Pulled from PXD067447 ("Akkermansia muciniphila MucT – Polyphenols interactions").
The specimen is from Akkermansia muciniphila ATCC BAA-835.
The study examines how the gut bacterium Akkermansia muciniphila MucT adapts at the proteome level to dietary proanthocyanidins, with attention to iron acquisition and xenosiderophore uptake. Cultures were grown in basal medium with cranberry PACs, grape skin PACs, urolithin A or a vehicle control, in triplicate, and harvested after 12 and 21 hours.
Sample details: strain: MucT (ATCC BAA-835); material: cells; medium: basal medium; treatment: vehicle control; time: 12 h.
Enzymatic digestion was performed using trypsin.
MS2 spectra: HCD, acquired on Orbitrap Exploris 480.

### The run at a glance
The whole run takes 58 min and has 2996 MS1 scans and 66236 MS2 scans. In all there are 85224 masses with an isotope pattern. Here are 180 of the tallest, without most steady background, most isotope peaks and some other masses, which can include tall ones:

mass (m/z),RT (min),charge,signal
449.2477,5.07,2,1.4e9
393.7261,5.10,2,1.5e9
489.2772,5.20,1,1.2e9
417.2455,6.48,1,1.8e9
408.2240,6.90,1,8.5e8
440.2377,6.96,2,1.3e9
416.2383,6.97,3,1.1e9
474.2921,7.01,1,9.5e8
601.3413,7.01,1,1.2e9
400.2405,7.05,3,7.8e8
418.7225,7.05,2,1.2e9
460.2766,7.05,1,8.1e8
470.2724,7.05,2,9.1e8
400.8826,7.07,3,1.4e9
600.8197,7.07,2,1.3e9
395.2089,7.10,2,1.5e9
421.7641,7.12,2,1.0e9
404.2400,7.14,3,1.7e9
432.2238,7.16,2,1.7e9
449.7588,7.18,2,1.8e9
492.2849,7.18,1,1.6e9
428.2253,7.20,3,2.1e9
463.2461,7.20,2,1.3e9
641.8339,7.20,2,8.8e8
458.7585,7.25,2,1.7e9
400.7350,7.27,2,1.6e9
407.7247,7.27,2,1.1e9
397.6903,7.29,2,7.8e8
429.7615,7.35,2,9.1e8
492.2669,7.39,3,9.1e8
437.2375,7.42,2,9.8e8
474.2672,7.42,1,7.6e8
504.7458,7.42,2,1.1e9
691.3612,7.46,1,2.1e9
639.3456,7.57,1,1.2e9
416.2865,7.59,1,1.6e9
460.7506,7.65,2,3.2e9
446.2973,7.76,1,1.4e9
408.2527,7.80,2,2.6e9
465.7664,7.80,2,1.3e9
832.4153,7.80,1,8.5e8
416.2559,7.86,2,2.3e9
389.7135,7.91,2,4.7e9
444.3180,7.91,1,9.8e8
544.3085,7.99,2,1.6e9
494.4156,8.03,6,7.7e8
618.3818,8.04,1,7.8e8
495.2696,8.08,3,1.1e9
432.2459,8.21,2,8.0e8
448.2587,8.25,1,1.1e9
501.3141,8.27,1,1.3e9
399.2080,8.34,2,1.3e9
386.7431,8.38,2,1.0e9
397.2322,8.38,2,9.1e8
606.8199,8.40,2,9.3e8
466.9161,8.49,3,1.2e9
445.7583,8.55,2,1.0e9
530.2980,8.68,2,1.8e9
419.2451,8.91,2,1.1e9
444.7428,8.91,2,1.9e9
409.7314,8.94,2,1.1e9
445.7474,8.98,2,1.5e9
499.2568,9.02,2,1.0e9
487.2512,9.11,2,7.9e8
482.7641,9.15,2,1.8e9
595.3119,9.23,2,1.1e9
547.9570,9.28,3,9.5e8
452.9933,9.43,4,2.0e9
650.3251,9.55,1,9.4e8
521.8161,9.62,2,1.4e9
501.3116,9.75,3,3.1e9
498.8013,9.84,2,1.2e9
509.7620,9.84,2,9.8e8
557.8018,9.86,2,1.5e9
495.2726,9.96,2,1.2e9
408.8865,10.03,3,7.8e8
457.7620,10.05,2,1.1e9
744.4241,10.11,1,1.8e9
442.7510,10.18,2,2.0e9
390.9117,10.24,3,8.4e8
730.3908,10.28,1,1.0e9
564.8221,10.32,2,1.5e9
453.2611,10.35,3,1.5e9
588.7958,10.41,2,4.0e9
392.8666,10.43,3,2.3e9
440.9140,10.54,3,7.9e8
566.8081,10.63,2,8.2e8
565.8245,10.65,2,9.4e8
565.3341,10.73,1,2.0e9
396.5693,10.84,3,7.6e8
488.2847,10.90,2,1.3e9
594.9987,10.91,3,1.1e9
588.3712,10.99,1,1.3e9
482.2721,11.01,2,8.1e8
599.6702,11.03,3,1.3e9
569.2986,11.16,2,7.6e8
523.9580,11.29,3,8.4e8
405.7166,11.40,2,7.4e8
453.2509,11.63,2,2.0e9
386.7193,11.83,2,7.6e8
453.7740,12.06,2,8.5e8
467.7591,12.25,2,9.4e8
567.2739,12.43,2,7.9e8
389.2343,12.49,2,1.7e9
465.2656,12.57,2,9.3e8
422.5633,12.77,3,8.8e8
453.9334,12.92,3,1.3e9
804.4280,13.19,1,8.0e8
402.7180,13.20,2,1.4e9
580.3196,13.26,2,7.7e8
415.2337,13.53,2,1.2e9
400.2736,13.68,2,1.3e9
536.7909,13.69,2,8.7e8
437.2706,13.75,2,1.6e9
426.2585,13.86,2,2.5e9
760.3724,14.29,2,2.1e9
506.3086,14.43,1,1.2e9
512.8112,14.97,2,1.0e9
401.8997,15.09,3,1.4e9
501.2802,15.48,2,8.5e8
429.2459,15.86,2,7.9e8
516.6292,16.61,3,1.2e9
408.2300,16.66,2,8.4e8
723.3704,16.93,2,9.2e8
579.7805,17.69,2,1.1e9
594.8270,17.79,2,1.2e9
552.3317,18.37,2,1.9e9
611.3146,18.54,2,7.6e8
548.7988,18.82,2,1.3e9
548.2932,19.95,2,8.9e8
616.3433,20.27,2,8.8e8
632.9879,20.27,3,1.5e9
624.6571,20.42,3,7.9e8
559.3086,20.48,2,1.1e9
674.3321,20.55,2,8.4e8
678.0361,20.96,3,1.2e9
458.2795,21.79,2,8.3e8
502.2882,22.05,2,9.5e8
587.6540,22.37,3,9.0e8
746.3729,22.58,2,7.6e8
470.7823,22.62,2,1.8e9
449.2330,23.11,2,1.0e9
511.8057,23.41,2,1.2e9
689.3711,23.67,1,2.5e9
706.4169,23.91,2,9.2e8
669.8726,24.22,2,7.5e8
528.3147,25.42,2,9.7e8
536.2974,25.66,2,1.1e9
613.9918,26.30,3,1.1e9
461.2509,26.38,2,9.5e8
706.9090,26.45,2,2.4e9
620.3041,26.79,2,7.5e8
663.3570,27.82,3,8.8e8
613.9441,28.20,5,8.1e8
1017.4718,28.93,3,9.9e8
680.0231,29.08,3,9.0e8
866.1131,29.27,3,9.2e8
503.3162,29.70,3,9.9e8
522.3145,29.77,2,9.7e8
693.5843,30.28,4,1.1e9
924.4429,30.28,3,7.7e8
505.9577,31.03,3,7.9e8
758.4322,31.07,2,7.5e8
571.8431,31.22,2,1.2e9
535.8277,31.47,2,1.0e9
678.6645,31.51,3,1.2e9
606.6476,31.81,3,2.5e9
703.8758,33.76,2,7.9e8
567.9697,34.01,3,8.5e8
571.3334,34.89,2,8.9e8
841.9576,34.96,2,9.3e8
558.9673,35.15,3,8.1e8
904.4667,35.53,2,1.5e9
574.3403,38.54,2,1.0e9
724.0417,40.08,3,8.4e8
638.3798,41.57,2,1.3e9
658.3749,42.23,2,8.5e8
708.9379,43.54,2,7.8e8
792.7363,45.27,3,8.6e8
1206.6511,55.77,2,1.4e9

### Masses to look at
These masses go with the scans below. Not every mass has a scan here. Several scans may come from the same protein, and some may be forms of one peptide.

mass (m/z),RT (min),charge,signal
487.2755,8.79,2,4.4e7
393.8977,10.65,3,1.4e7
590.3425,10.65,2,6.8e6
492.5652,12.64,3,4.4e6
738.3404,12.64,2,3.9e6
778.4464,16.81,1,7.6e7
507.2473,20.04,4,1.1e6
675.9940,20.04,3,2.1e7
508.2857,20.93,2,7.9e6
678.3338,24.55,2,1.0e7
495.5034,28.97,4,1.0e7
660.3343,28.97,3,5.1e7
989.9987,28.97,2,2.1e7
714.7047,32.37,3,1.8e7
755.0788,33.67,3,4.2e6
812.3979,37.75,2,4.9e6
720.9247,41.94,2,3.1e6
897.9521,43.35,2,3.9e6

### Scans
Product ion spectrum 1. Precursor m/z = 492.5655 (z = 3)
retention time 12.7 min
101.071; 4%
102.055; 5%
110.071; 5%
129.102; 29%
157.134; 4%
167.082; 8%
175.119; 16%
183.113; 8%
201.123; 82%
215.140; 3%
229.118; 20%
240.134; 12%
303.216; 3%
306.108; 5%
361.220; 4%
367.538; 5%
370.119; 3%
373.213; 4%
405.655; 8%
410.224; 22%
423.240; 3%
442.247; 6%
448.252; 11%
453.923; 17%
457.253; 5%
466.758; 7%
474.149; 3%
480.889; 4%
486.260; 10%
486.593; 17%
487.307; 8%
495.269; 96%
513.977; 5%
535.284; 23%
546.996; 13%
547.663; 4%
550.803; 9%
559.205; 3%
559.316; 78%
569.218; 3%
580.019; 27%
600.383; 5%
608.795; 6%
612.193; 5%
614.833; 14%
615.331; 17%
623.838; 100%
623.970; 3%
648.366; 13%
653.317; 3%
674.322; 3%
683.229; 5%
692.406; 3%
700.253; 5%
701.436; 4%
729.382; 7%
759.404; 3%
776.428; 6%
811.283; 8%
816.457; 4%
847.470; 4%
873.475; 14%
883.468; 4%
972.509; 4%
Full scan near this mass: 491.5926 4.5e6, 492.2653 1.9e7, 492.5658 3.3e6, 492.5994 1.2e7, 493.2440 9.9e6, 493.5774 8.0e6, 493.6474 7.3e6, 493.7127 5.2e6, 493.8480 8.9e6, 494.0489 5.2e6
Possible identities:
  QMCEHAQLSSSVR: near certain, 99%
Protein: Transcriptional regulator MraZ (mraZ, B2UPK9)
Peak identities: [(535.284, "y5"), (175.119, "y1"), (648.366, "y6"), (448.252, "y4"), (811.283, "b7-NH3"), (405.655, "b7-H2O^2"), (776.428, "y7"), (608.795, "y11^2"), (110.071, "H immonium"), (612.193, "b5-NH3"), (102.055, "E immonium"), (700.253, "b6"), (306.108, "b5-H2O^2"), (683.229, "b6-NH3"), (361.220, "y3"), (847.470, "y8"), (101.071, "a1"), (474.149, "b4-H2O"), (674.322, "y12^2"), (759.404, "y7-NH3")]

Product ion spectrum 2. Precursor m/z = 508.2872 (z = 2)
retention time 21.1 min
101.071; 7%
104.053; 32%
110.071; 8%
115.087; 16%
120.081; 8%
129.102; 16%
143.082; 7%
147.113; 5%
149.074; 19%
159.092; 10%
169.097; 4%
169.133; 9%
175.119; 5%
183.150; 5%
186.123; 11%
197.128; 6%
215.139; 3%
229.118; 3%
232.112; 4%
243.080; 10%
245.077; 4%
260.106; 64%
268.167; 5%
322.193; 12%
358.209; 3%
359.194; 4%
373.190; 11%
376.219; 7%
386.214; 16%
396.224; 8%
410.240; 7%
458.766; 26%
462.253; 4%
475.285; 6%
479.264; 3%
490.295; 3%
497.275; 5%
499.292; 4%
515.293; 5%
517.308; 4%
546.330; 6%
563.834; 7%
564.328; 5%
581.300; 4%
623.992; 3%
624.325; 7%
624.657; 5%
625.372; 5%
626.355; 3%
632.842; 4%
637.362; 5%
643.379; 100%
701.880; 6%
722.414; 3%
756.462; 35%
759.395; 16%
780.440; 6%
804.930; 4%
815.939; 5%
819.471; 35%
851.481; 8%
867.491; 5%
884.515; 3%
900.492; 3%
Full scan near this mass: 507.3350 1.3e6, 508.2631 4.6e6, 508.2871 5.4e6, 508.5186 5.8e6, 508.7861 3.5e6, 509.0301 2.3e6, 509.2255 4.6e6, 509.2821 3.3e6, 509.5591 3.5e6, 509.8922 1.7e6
Possible identities:
  MQLPAVQTK: near certain, 99%
Protein: Homoserine O-acetyltransferase (metXA, B2ULH3)
Peak identities: [(643.379, "y6"), (260.106, "b2"), (756.462, "y7"), (104.053, "M immonium"), (129.102, "y1-H2O"), (322.193, "y6^2"), (373.190, "b3"), (243.080, "b2-NH3"), (396.224, "PAVQ internal"), (101.071, "Q immonium"), (410.240, "QLPA internal"), (376.219, "y3"), (546.330, "y5"), (475.285, "y4"), (625.372, "y6-H2O"), (867.491, "y8-NH3"), (497.275, "PAVQT internal"), (268.167, "PAV internal"), (147.113, "y1"), (169.097, "PA internal"), (359.194, "y3-NH3"), (232.112, "a2"), (884.515, "y8"), (358.209, "y3-H2O"), (626.355, "y6-NH3")]

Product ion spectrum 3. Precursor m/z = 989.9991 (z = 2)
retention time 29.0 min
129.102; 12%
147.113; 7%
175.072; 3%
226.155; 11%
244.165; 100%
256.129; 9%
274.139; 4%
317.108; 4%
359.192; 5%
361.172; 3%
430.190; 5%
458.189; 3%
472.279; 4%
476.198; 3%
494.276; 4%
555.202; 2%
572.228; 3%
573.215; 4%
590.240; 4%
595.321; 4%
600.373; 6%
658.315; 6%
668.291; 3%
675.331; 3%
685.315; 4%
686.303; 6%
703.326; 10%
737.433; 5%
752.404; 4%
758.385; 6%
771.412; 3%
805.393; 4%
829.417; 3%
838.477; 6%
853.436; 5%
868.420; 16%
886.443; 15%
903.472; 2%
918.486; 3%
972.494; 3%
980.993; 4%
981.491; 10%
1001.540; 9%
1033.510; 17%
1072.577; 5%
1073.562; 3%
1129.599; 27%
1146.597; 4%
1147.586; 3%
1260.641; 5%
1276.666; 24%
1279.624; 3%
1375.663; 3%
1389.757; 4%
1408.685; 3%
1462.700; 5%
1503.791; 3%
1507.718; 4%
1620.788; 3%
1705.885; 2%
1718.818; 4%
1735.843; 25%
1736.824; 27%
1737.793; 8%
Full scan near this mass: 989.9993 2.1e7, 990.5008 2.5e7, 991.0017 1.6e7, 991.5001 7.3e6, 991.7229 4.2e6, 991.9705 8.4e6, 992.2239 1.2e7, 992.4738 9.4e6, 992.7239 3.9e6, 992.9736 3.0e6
Possible identities:
  SSVSDNLFGAYTHKLDPK: near certain, 99%
Protein: Transcriptional regulator MraZ (mraZ, B2UPK9)
Peak identities: [(244.165, "y2"), (1129.599, "y10"), (1735.843, "b16"), (1276.666, "y11"), (868.420, "b16^2"), (129.102, "y1-H2O"), (226.155, "y2-H2O"), (703.326, "b7"), (981.491, "prec-NH3^2"), (1001.540, "y8"), (256.129, "b3-H2O"), (147.113, "y1"), (838.477, "y7"), (686.303, "b7-NH3"), (600.373, "y5"), (737.433, "y6"), (1072.577, "y9"), (359.192, "y3"), (853.436, "y15^2"), (430.190, "SDNL internal"), (573.215, "b6-NH3"), (590.240, "b6"), (685.315, "b7-H2O"), (980.993, "prec-H2O^2"), (1389.757, "y12"), (752.404, "y13^2"), (472.279, "y4"), (317.108, "SDN internal"), (1718.818, "b16-NH3"), (274.139, "b3"), (1507.718, "b14"), (175.072, "b2"), (572.228, "b6-H2O"), (458.189, "b5-H2O"), (361.172, "b4"), (675.331, "a7"), (476.198, "b5"), (1503.791, "y13"), (1620.788, "b15")]

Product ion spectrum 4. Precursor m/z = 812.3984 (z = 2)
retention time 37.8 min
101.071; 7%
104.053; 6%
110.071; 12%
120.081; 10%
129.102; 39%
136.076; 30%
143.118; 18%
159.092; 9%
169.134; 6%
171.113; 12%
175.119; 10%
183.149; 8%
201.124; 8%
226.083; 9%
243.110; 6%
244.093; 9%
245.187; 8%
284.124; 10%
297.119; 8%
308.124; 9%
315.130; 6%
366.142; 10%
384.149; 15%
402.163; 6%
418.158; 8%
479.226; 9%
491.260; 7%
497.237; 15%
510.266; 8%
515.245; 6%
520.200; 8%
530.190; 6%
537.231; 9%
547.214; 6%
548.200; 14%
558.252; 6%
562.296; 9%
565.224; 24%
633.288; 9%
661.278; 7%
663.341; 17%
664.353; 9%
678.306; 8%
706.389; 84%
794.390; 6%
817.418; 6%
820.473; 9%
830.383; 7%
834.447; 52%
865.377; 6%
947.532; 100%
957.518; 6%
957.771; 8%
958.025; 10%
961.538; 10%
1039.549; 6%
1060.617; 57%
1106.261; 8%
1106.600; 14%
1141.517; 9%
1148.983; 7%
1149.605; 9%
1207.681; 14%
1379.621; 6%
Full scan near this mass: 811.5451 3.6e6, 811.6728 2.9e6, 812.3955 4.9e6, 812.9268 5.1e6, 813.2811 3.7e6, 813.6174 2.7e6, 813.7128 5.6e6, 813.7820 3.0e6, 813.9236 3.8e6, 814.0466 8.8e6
Possible identities:
  ENASISDINQSYGIL: very likely, 90%
Protein: Transcriptional regulator MraZ (mraZ, B2UPK9)
Peak identities: [(136.076, "Y immonium"), (663.341, "y6-NH3"), (384.149, "b4-H2O"), (497.237, "b5-H2O"), (1141.517, "b11-H2O"), (226.083, "b2-H2O"), (244.093, "b2"), (245.187, "y2"), (297.119, "b3-H2O"), (830.383, "b8"), (101.071, "Q immonium"), (315.130, "b3"), (515.245, "b5"), (402.163, "b4"), (1379.621, "b13")]

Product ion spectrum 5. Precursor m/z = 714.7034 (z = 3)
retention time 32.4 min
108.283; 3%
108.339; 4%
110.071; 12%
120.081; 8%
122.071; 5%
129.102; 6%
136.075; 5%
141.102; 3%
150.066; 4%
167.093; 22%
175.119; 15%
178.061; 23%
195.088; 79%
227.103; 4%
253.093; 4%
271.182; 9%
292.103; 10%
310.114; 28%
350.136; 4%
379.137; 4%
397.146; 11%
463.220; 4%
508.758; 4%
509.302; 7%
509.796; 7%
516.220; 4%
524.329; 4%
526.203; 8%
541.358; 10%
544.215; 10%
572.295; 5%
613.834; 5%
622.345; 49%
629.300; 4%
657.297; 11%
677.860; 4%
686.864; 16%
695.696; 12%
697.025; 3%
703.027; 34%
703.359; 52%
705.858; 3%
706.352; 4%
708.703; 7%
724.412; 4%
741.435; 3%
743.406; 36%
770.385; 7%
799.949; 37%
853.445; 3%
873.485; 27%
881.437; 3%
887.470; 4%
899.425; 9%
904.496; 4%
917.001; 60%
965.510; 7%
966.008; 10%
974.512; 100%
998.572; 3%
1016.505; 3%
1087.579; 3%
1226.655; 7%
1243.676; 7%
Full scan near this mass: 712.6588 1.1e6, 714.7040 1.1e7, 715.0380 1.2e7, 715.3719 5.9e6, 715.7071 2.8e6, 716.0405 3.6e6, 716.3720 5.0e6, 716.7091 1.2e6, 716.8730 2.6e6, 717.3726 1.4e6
Possible identities:
  GHDSFLLEPELYAEPIRR: near certain, 99%
Protein: Homoserine O-acetyltransferase (metXA, B2ULH3)
Peak identities: [(974.512, "y16^2"), (195.088, "b2"), (917.001, "y15^2"), (622.345, "y10^2"), (799.949, "y13^2"), (743.406, "y12^2"), (310.114, "b3"), (873.485, "y14^2"), (167.093, "a2"), (686.864, "y11^2"), (175.119, "y1"), (695.696, "y17^3"), (110.071, "H immonium"), (397.146, "b4"), (657.297, "b6"), (541.358, "y4"), (292.103, "b3-H2O"), (544.215, "b5"), (966.008, "y16-NH3^2"), (899.425, "b8"), (271.182, "y4^2"), (120.081, "F immonium"), (526.203, "b5-H2O"), (770.385, "b7"), (708.703, "prec-H2O^3"), (965.510, "y16-H2O^2"), (1226.655, "y10-NH3"), (1243.676, "y10"), (613.834, "y10-NH3^2"), (136.075, "Y immonium"), (516.220, "a5"), (887.470, "y7-NH3"), (253.093, "HD internal"), (677.860, "y11-H2O^2"), (379.137, "b4-H2O"), (227.103, "EP internal"), (629.300, "a6"), (904.496, "y7"), (350.136, "DSF internal"), (524.329, "y4-NH3"), (463.220, "DSFL internal"), (724.412, "y6-NH3"), (741.435, "y6")]

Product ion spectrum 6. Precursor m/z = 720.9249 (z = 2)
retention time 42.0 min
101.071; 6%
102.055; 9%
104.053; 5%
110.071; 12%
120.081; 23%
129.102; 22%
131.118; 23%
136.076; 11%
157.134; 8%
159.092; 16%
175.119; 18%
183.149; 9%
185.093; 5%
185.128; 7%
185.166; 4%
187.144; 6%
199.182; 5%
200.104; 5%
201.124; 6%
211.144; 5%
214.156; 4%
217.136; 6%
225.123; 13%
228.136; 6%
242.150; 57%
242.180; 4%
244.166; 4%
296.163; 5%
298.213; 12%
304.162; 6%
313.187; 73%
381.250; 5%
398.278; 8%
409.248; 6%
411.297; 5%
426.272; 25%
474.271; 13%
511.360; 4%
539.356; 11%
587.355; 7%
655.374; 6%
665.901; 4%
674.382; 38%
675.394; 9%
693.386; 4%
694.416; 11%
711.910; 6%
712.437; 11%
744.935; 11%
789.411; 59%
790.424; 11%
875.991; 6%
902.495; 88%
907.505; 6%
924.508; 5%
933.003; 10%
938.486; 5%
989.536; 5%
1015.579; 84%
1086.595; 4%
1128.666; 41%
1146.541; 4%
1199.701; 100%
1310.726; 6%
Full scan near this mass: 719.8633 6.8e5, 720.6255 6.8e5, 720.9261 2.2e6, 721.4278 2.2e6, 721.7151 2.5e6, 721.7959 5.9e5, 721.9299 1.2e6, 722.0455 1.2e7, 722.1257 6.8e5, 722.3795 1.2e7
Possible identities:
  LQALLLDSLGIER: near certain, 99%
Protein: Homoserine O-acetyltransferase (metXA, B2ULH3)
Peak identities: [(1199.701, "y11"), (902.495, "y8"), (1015.579, "y9"), (313.187, "b3"), (789.411, "y7"), (242.150, "b2"), (1128.666, "y10"), (674.382, "y6"), (426.272, "b4"), (175.119, "y1"), (225.123, "b2-NH3"), (474.271, "y4"), (298.213, "ALL internal"), (539.356, "b5"), (102.055, "E immonium"), (157.134, "AL-CO internal"), (398.278, "a4"), (587.355, "y5"), (185.128, "AL internal"), (409.248, "b4-NH3"), (304.162, "y2"), (201.124, "SL internal"), (101.071, "Q immonium"), (655.374, "y12-H2O^2"), (1310.726, "y12-NH3"), (296.163, "b3-NH3"), (200.104, "QA internal"), (411.297, "ALLL internal"), (214.156, "a2"), (511.360, "a5")]

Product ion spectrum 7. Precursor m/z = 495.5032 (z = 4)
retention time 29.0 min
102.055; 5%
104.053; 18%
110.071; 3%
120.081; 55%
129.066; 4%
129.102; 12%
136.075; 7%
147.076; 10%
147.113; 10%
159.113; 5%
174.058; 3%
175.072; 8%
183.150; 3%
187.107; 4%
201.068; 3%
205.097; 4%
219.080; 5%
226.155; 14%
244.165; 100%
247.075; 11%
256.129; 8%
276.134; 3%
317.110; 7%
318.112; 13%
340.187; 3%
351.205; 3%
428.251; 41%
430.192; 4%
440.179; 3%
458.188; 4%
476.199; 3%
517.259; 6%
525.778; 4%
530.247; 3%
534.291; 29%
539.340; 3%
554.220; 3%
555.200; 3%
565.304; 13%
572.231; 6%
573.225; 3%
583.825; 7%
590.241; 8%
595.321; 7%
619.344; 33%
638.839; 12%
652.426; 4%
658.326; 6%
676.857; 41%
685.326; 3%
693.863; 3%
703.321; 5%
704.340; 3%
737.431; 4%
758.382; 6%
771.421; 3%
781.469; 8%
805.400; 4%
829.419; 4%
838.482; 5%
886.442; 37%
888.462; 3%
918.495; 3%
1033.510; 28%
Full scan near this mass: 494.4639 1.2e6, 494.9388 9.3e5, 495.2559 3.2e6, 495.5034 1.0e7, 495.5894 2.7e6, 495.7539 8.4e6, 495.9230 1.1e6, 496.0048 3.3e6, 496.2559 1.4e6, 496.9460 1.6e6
The same neutral mass as scan 3, at another charge and at about the same time. Recurring here: scan 3's b2, b5, b6, b7, y1, y2, y6 and y7.
Possible identities:
  SSVSDNLFGAYTHKLDPK: near certain, 99%
Protein: Transcriptional regulator MraZ (mraZ, B2UPK9)
Peak identities: [(244.165, "y2"), (120.081, "F immonium"), (226.155, "y2-H2O"), (565.304, "y10^2"), (638.839, "y11^2"), (129.102, "y1-H2O"), (147.113, "y1"), (147.076, "a2"), (590.241, "b6"), (175.072, "b2"), (256.129, "b3-H2O"), (136.075, "Y immonium"), (317.110, "SDN internal"), (572.231, "b6-H2O"), (838.482, "y7"), (703.321, "b7"), (458.188, "b5-H2O"), (430.192, "SDNL internal"), (737.431, "y6"), (476.199, "b5"), (110.071, "H immonium"), (276.134, "FGA internal")]

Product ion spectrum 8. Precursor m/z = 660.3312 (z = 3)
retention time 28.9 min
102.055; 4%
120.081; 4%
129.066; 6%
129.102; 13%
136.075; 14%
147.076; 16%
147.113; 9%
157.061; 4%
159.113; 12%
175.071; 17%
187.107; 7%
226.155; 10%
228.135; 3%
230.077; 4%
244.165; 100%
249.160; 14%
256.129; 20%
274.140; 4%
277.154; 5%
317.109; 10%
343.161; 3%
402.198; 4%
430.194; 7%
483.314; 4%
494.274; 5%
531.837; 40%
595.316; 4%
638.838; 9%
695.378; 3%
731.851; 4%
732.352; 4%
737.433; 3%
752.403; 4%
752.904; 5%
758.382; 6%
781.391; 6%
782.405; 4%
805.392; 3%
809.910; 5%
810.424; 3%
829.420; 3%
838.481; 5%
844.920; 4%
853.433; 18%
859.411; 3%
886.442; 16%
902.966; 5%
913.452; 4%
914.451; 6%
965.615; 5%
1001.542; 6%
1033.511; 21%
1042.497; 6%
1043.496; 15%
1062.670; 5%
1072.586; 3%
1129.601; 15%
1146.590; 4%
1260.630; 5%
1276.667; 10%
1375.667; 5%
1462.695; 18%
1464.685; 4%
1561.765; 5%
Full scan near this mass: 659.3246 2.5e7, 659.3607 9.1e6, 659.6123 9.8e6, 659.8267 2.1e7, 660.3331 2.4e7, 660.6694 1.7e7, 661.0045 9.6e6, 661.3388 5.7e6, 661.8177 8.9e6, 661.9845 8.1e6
Same neutral mass as scan 3, in a different charge state and at about the same time. Shared peaks include scan 3's y6, y7, y8, y9, y10, y11, y13^2 and y15^2.
Possible identities:
  SSVSDNLFGAYTHKLDPK: very likely, 90%
Protein: Transcriptional regulator MraZ (mraZ, B2UPK9)
Peak identities: [(244.165, "y2"), (256.129, "b3-H2O"), (853.433, "y15^2"), (175.071, "b2"), (147.076, "a2"), (1129.601, "y10"), (136.075, "Y immonium"), (129.102, "y1-H2O"), (159.113, "SV-CO internal"), (226.155, "y2-H2O"), (1276.667, "y11"), (317.109, "SDN internal"), (147.113, "y1"), (638.838, "y11^2"), (430.194, "SDNL internal"), (187.107, "SV internal"), (129.066, "GA internal"), (1001.542, "y8"), (902.966, "y16^2"), (838.481, "y7"), (752.904, "y13^2 13C"), (494.274, "HKLD internal"), (809.910, "y14^2"), (274.140, "b3"), (844.920, "y15-NH3^2"), (230.077, "DN internal"), (752.403, "y13^2"), (120.081, "F immonium"), (157.061, "b2-H2O"), (343.161, "b4-H2O"), (695.378, "y12^2"), (228.135, "NL internal"), (1072.586, "y9"), (737.433, "y6"), (859.411, "b16-H2O^2")]

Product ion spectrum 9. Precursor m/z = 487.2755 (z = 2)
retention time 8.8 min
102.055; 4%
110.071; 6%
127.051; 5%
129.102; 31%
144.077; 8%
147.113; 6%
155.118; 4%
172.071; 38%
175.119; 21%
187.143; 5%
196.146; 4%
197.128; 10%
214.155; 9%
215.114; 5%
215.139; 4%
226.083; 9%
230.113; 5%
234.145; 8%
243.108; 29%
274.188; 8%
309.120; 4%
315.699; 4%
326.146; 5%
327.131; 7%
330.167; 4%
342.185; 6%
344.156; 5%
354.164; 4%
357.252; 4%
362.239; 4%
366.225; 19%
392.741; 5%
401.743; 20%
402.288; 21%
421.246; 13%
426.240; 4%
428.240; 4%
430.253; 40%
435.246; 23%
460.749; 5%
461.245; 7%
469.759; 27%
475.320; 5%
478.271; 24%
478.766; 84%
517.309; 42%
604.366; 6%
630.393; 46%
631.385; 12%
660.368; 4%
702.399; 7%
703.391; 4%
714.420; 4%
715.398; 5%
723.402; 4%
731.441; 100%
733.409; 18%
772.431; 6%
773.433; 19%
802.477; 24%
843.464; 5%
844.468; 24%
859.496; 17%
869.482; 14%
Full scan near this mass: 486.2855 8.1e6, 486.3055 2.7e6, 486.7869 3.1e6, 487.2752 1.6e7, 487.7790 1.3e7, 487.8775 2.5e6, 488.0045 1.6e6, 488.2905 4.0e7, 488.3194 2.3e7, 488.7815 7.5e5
Possible identities:
  NGATLDKVR: near certain, 99%
Protein: Homoserine O-acetyltransferase (metXA, B2ULH3)
Peak identities: [(731.441, "y6"), (478.766, "prec-NH3^2"), (630.393, "y5"), (517.309, "y4"), (430.253, "y8^2"), (172.071, "b2"), (243.108, "b3"), (802.477, "y7"), (478.271, "prec-H2O^2"), (175.119, "y1"), (401.743, "y7^2"), (366.225, "y6^2"), (859.496, "y8"), (421.246, "y8-H2O^2"), (197.128, "TL-H2O internal"), (226.083, "b3-NH3"), (144.077, "a2"), (274.188, "y2"), (327.131, "b4-NH3"), (187.143, "TL-CO internal"), (326.146, "b4-H2O"), (230.113, "GAT internal"), (392.741, "y7-H2O^2"), (215.114, "a3"), (344.156, "b4"), (315.699, "y5^2"), (215.139, "TL internal"), (330.167, "TLD internal"), (714.420, "y6-NH3")]

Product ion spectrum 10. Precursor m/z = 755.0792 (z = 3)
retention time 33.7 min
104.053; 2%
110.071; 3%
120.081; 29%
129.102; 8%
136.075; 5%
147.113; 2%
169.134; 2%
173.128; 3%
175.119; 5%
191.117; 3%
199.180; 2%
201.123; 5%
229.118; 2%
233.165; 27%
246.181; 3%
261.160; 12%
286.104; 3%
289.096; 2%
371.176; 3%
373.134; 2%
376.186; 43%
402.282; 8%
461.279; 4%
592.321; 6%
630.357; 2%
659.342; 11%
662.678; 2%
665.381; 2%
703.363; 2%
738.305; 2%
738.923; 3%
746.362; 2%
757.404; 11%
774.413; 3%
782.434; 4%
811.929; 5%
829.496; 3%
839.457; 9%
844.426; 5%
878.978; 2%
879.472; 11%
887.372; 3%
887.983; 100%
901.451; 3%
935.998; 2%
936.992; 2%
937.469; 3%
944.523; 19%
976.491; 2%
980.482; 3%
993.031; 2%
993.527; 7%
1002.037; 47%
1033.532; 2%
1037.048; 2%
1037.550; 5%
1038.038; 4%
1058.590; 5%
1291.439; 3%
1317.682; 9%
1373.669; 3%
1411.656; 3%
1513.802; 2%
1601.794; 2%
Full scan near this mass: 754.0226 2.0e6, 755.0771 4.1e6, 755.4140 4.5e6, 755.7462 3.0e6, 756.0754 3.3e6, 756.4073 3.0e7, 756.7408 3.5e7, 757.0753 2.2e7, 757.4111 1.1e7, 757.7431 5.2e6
Possible identities:
  FLDLPNSFSLRNGATLDKVR: near certain, 99%
Protein: Homoserine O-acetyltransferase (metXA, B2ULH3)
Peak identities: [(887.983, "y16^2"), (1002.037, "y18^2"), (376.186, "b3"), (120.081, "F immonium"), (233.165, "a2"), (944.523, "y17^2"), (261.160, "b2"), (879.472, "y16-NH3^2"), (839.457, "y15^2"), (402.282, "y3"), (993.527, "y18-NH3^2"), (175.119, "y1"), (201.123, "SL internal"), (782.434, "y14^2"), (173.128, "SL-CO internal"), (738.923, "y13^2"), (993.031, "y18-H2O^2"), (878.978, "y16-H2O^2"), (229.118, "LD internal"), (665.381, "y12^2")]

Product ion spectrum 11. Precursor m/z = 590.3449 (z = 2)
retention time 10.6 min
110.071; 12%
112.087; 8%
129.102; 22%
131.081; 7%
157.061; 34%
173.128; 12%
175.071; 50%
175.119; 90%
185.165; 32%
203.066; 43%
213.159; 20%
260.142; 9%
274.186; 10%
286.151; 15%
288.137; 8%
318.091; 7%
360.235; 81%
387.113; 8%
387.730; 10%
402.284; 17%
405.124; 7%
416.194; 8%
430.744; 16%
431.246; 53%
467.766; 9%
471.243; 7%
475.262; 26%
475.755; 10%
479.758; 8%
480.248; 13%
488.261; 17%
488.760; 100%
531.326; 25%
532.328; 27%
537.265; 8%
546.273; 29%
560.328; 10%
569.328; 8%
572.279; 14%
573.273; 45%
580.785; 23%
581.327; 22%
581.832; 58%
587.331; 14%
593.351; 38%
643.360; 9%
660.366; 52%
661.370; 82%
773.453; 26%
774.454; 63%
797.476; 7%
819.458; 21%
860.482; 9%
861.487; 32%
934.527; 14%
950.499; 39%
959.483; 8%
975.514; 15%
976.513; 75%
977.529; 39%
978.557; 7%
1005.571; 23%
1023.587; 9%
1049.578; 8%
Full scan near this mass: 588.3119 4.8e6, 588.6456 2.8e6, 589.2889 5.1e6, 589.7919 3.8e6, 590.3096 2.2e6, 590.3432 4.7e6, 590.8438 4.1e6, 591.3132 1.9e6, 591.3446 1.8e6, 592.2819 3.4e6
Possible identities:
  LVMSRPLHAR: near certain, 99%
Protein: Uncharacterized protein (Amuc_1136, B2UR77)
Peak identities: [(175.119, "y1"), (581.832, "prec-NH3^2"), (950.499, "y8-NH3"), (593.351, "y5"), (185.165, "a2"), (475.262, "y8-H2O^2"), (1005.571, "b9"), (819.458, "y7-NH3"), (213.159, "b2"), (587.331, "b5"), (934.527, "b8"), (110.071, "H immonium"), (475.755, "y8-NH3^2"), (467.766, "b8^2"), (569.328, "b5-H2O"), (112.087, "R-NH3 immonium"), (1049.578, "y9-NH3"), (797.476, "b7")]
Apparently also in the isolation window: SDNSIEEKVR, charge 2, m/z 588.80; its peaks: b2 203.066, y2 274.186, y3 402.284, y4 531.326, y5 660.366, y6 773.453, y7 860.482

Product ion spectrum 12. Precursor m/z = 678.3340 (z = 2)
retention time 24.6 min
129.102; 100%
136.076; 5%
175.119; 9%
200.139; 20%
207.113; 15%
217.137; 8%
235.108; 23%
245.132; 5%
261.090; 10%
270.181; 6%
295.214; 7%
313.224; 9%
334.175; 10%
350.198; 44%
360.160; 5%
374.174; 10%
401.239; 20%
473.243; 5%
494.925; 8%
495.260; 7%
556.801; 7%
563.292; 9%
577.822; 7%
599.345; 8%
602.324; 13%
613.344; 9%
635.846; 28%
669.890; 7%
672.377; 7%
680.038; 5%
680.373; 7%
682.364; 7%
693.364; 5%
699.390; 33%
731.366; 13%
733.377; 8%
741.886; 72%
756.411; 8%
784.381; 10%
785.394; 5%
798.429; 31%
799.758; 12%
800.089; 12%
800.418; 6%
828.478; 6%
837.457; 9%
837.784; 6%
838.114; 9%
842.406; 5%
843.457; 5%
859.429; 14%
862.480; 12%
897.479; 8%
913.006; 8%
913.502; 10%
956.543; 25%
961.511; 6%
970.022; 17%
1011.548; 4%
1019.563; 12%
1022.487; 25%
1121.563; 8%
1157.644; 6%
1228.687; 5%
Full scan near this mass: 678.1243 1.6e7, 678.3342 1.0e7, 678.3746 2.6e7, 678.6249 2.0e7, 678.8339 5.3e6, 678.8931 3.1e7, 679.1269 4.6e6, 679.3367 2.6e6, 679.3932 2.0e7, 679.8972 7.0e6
Possible identities:
  SFVYQEGLEQR: near certain, 99%
Protein: Homoserine O-acetyltransferase (metXA, B2ULH3)
Peak identities: [(1022.487, "y8"), (235.108, "b2"), (207.113, "a2"), (859.429, "y7"), (602.324, "y5"), (731.366, "y6"), (334.175, "b3"), (175.119, "y1"), (1121.563, "y9"), (842.406, "y7-NH3"), (136.076, "Y immonium")]
Apparently also in the isolation window: KASELGKEIPTAL, charge 2, m/z 678.89; its peaks: b2 200.139, y4 401.239, y8 828.478, b8 843.457, b9 956.543, y11 1157.644

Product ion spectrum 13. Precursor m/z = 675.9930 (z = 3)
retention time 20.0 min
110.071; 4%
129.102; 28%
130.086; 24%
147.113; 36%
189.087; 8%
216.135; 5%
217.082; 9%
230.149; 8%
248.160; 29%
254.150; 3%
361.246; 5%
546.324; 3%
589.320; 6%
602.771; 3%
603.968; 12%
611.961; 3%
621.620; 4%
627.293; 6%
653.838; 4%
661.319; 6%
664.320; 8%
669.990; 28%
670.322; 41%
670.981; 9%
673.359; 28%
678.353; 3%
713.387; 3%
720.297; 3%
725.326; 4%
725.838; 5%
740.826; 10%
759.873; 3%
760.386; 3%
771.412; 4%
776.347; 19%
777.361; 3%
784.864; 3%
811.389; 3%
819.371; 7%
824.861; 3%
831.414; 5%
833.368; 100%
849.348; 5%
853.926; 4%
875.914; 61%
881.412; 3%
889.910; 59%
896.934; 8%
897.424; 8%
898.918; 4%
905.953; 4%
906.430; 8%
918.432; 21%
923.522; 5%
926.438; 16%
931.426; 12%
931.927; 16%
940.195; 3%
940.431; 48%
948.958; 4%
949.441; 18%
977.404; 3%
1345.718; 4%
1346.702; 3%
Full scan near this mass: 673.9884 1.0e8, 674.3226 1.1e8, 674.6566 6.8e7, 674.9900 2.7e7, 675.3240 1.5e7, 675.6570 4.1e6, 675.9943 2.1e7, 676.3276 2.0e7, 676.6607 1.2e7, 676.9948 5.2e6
Possible identities:
  SEMSREEQARFEANLTK: near certain, 99%
Protein: ATP synthase epsilon chain (atpC, B2UNX3)
Peak identities: [(833.368, "b14^2"), (889.910, "b15^2"), (940.431, "b16^2"), (670.322, "prec-NH3^3"), (147.113, "y1"), (248.160, "y2"), (129.102, "y1-H2O"), (669.990, "prec-H2O^3"), (130.086, "y1-NH3"), (776.347, "b13^2"), (931.927, "b16-NH3^2"), (603.968, "y15^3"), (931.426, "b16-H2O^2"), (740.826, "b12^2"), (217.082, "b2"), (230.149, "y2-H2O"), (896.934, "y15-NH3^2"), (189.087, "a2"), (589.320, "y10^2"), (849.348, "b7"), (831.414, "y14-NH3^2"), (361.246, "y3"), (653.838, "y11^2"), (546.324, "y5"), (977.404, "b8"), (824.861, "b14-NH3^2"), (720.297, "b6"), (602.771, "b10^2")]

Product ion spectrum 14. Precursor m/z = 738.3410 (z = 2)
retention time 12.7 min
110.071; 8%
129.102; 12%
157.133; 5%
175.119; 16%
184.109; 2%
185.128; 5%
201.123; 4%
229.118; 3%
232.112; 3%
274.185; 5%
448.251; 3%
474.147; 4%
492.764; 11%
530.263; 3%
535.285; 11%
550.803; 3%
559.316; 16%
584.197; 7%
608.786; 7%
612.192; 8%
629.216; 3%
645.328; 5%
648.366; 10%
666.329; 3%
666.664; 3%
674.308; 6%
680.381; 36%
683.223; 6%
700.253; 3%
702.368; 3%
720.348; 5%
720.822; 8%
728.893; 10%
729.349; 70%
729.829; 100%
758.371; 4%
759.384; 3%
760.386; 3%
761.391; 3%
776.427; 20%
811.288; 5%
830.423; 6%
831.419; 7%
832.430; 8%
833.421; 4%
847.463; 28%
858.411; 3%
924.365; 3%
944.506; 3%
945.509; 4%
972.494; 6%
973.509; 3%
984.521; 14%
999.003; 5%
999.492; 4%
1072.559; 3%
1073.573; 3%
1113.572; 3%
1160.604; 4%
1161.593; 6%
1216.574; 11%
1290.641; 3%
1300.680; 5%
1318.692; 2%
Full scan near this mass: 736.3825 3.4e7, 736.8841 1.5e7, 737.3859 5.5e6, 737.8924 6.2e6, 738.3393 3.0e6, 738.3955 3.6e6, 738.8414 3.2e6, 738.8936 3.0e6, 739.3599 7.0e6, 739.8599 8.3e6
The same neutral mass as scan 1, in a different charge state and at about the same time. Shared peaks include that scan's y1, y4, y5, y6, y7, y8, y11^2 and y12^2.
Possible identities:
  QMCEHAQLSSSVR: near certain, 99%
Protein: Transcriptional regulator MraZ (mraZ, B2UPK9)
Peak identities: [(729.829, "prec-NH3^2"), (847.463, "y8"), (776.427, "y7"), (175.119, "y1"), (984.521, "y9"), (492.764, "y9^2"), (1216.574, "y11"), (535.285, "y5"), (648.366, "y6"), (110.071, "H immonium"), (612.192, "b5-NH3"), (608.786, "y11^2"), (674.308, "y12^2"), (683.223, "b6-NH3"), (811.288, "b7-NH3"), (274.185, "y2"), (474.147, "b4-H2O"), (201.123, "LS internal"), (1113.572, "y10"), (448.251, "y4"), (700.253, "b6"), (232.112, "a2"), (629.216, "b5"), (924.365, "b8-NH3")]

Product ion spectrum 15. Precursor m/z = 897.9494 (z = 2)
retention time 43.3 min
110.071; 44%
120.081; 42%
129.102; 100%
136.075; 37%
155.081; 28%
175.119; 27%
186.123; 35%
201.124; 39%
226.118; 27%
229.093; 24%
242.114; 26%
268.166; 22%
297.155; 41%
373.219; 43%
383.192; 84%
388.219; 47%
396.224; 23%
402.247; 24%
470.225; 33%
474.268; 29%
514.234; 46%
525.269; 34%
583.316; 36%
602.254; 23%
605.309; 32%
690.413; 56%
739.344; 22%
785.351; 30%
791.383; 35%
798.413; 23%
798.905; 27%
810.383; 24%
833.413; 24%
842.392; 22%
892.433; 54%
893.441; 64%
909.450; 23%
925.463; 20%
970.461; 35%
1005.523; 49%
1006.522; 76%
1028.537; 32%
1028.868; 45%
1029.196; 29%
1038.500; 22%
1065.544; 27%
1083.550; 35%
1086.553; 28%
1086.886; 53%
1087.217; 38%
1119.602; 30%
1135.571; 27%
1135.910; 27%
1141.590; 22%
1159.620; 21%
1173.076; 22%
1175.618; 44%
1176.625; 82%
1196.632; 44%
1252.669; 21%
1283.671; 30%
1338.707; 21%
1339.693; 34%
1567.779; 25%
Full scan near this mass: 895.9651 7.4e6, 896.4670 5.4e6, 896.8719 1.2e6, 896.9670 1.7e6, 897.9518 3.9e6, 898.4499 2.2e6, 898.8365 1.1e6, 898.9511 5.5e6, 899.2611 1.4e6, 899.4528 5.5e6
Possible identities:
  EVGGNYGLLTWMTPTR: near certain, 99%
Protein: Homoserine O-acetyltransferase (metXA, B2ULH3)
Peak identities: [(892.433, "y7"), (1005.523, "y8"), (1175.618, "y10"), (373.219, "y3"), (201.124, "a2"), (136.075, "Y immonium"), (791.383, "y6"), (605.309, "y5"), (474.268, "y4"), (175.119, "y1"), (833.413, "y15^2"), (602.254, "b6-H2O"), (1338.707, "y11")]

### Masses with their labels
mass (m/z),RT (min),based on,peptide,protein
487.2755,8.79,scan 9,NGATLDKVR,metXA
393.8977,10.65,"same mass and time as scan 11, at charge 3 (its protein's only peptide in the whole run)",LVMSRPLHAR,Uncharacterized protein (B2UR77) (rests on one peptide)
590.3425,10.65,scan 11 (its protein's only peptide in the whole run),LVMSRPLHAR,Uncharacterized protein (B2UR77) (rests on one peptide)
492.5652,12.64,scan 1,QMCEHAQLSSSVR,mraZ
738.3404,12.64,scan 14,QMCEHAQLSSSVR,mraZ
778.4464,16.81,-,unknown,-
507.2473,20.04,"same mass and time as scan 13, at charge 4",SEMSREEQARFEANLTK,atpC
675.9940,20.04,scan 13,SEMSREEQARFEANLTK,atpC
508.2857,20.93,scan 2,MQLPAVQTK,metXA
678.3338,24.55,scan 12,SFVYQEGLEQR,metXA
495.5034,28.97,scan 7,SSVSDNLFGAYTHKLDPK,mraZ
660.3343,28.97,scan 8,SSVSDNLFGAYTHKLDPK,mraZ
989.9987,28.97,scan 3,SSVSDNLFGAYTHKLDPK,mraZ
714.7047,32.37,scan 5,GHDSFLLEPELYAEPIRR,metXA
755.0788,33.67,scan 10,FLDLPNSFSLRNGATLDKVR,metXA
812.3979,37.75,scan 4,ENASISDINQSYGIL,mraZ
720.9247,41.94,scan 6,LQALLLDSLGIER,metXA
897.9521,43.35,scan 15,EVGGNYGLLTWMTPTR,metXA

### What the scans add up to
- Scans 1, 3, 4, 7, 8 and 14: 3 peptides of Transcriptional regulator MraZ (mraZ, B2UPK9). These scans cover residues 2-19, 102-114 and 137-151 of its 151 residues.
- Scans 2, 5, 6, 9, 10, 12 and 15: 7 peptides of Homoserine O-acetyltransferase (metXA, B2ULH3). These scans cover residues 1-29, 139-151, 233-243, 247-262 and 359-376 of its 387 residues.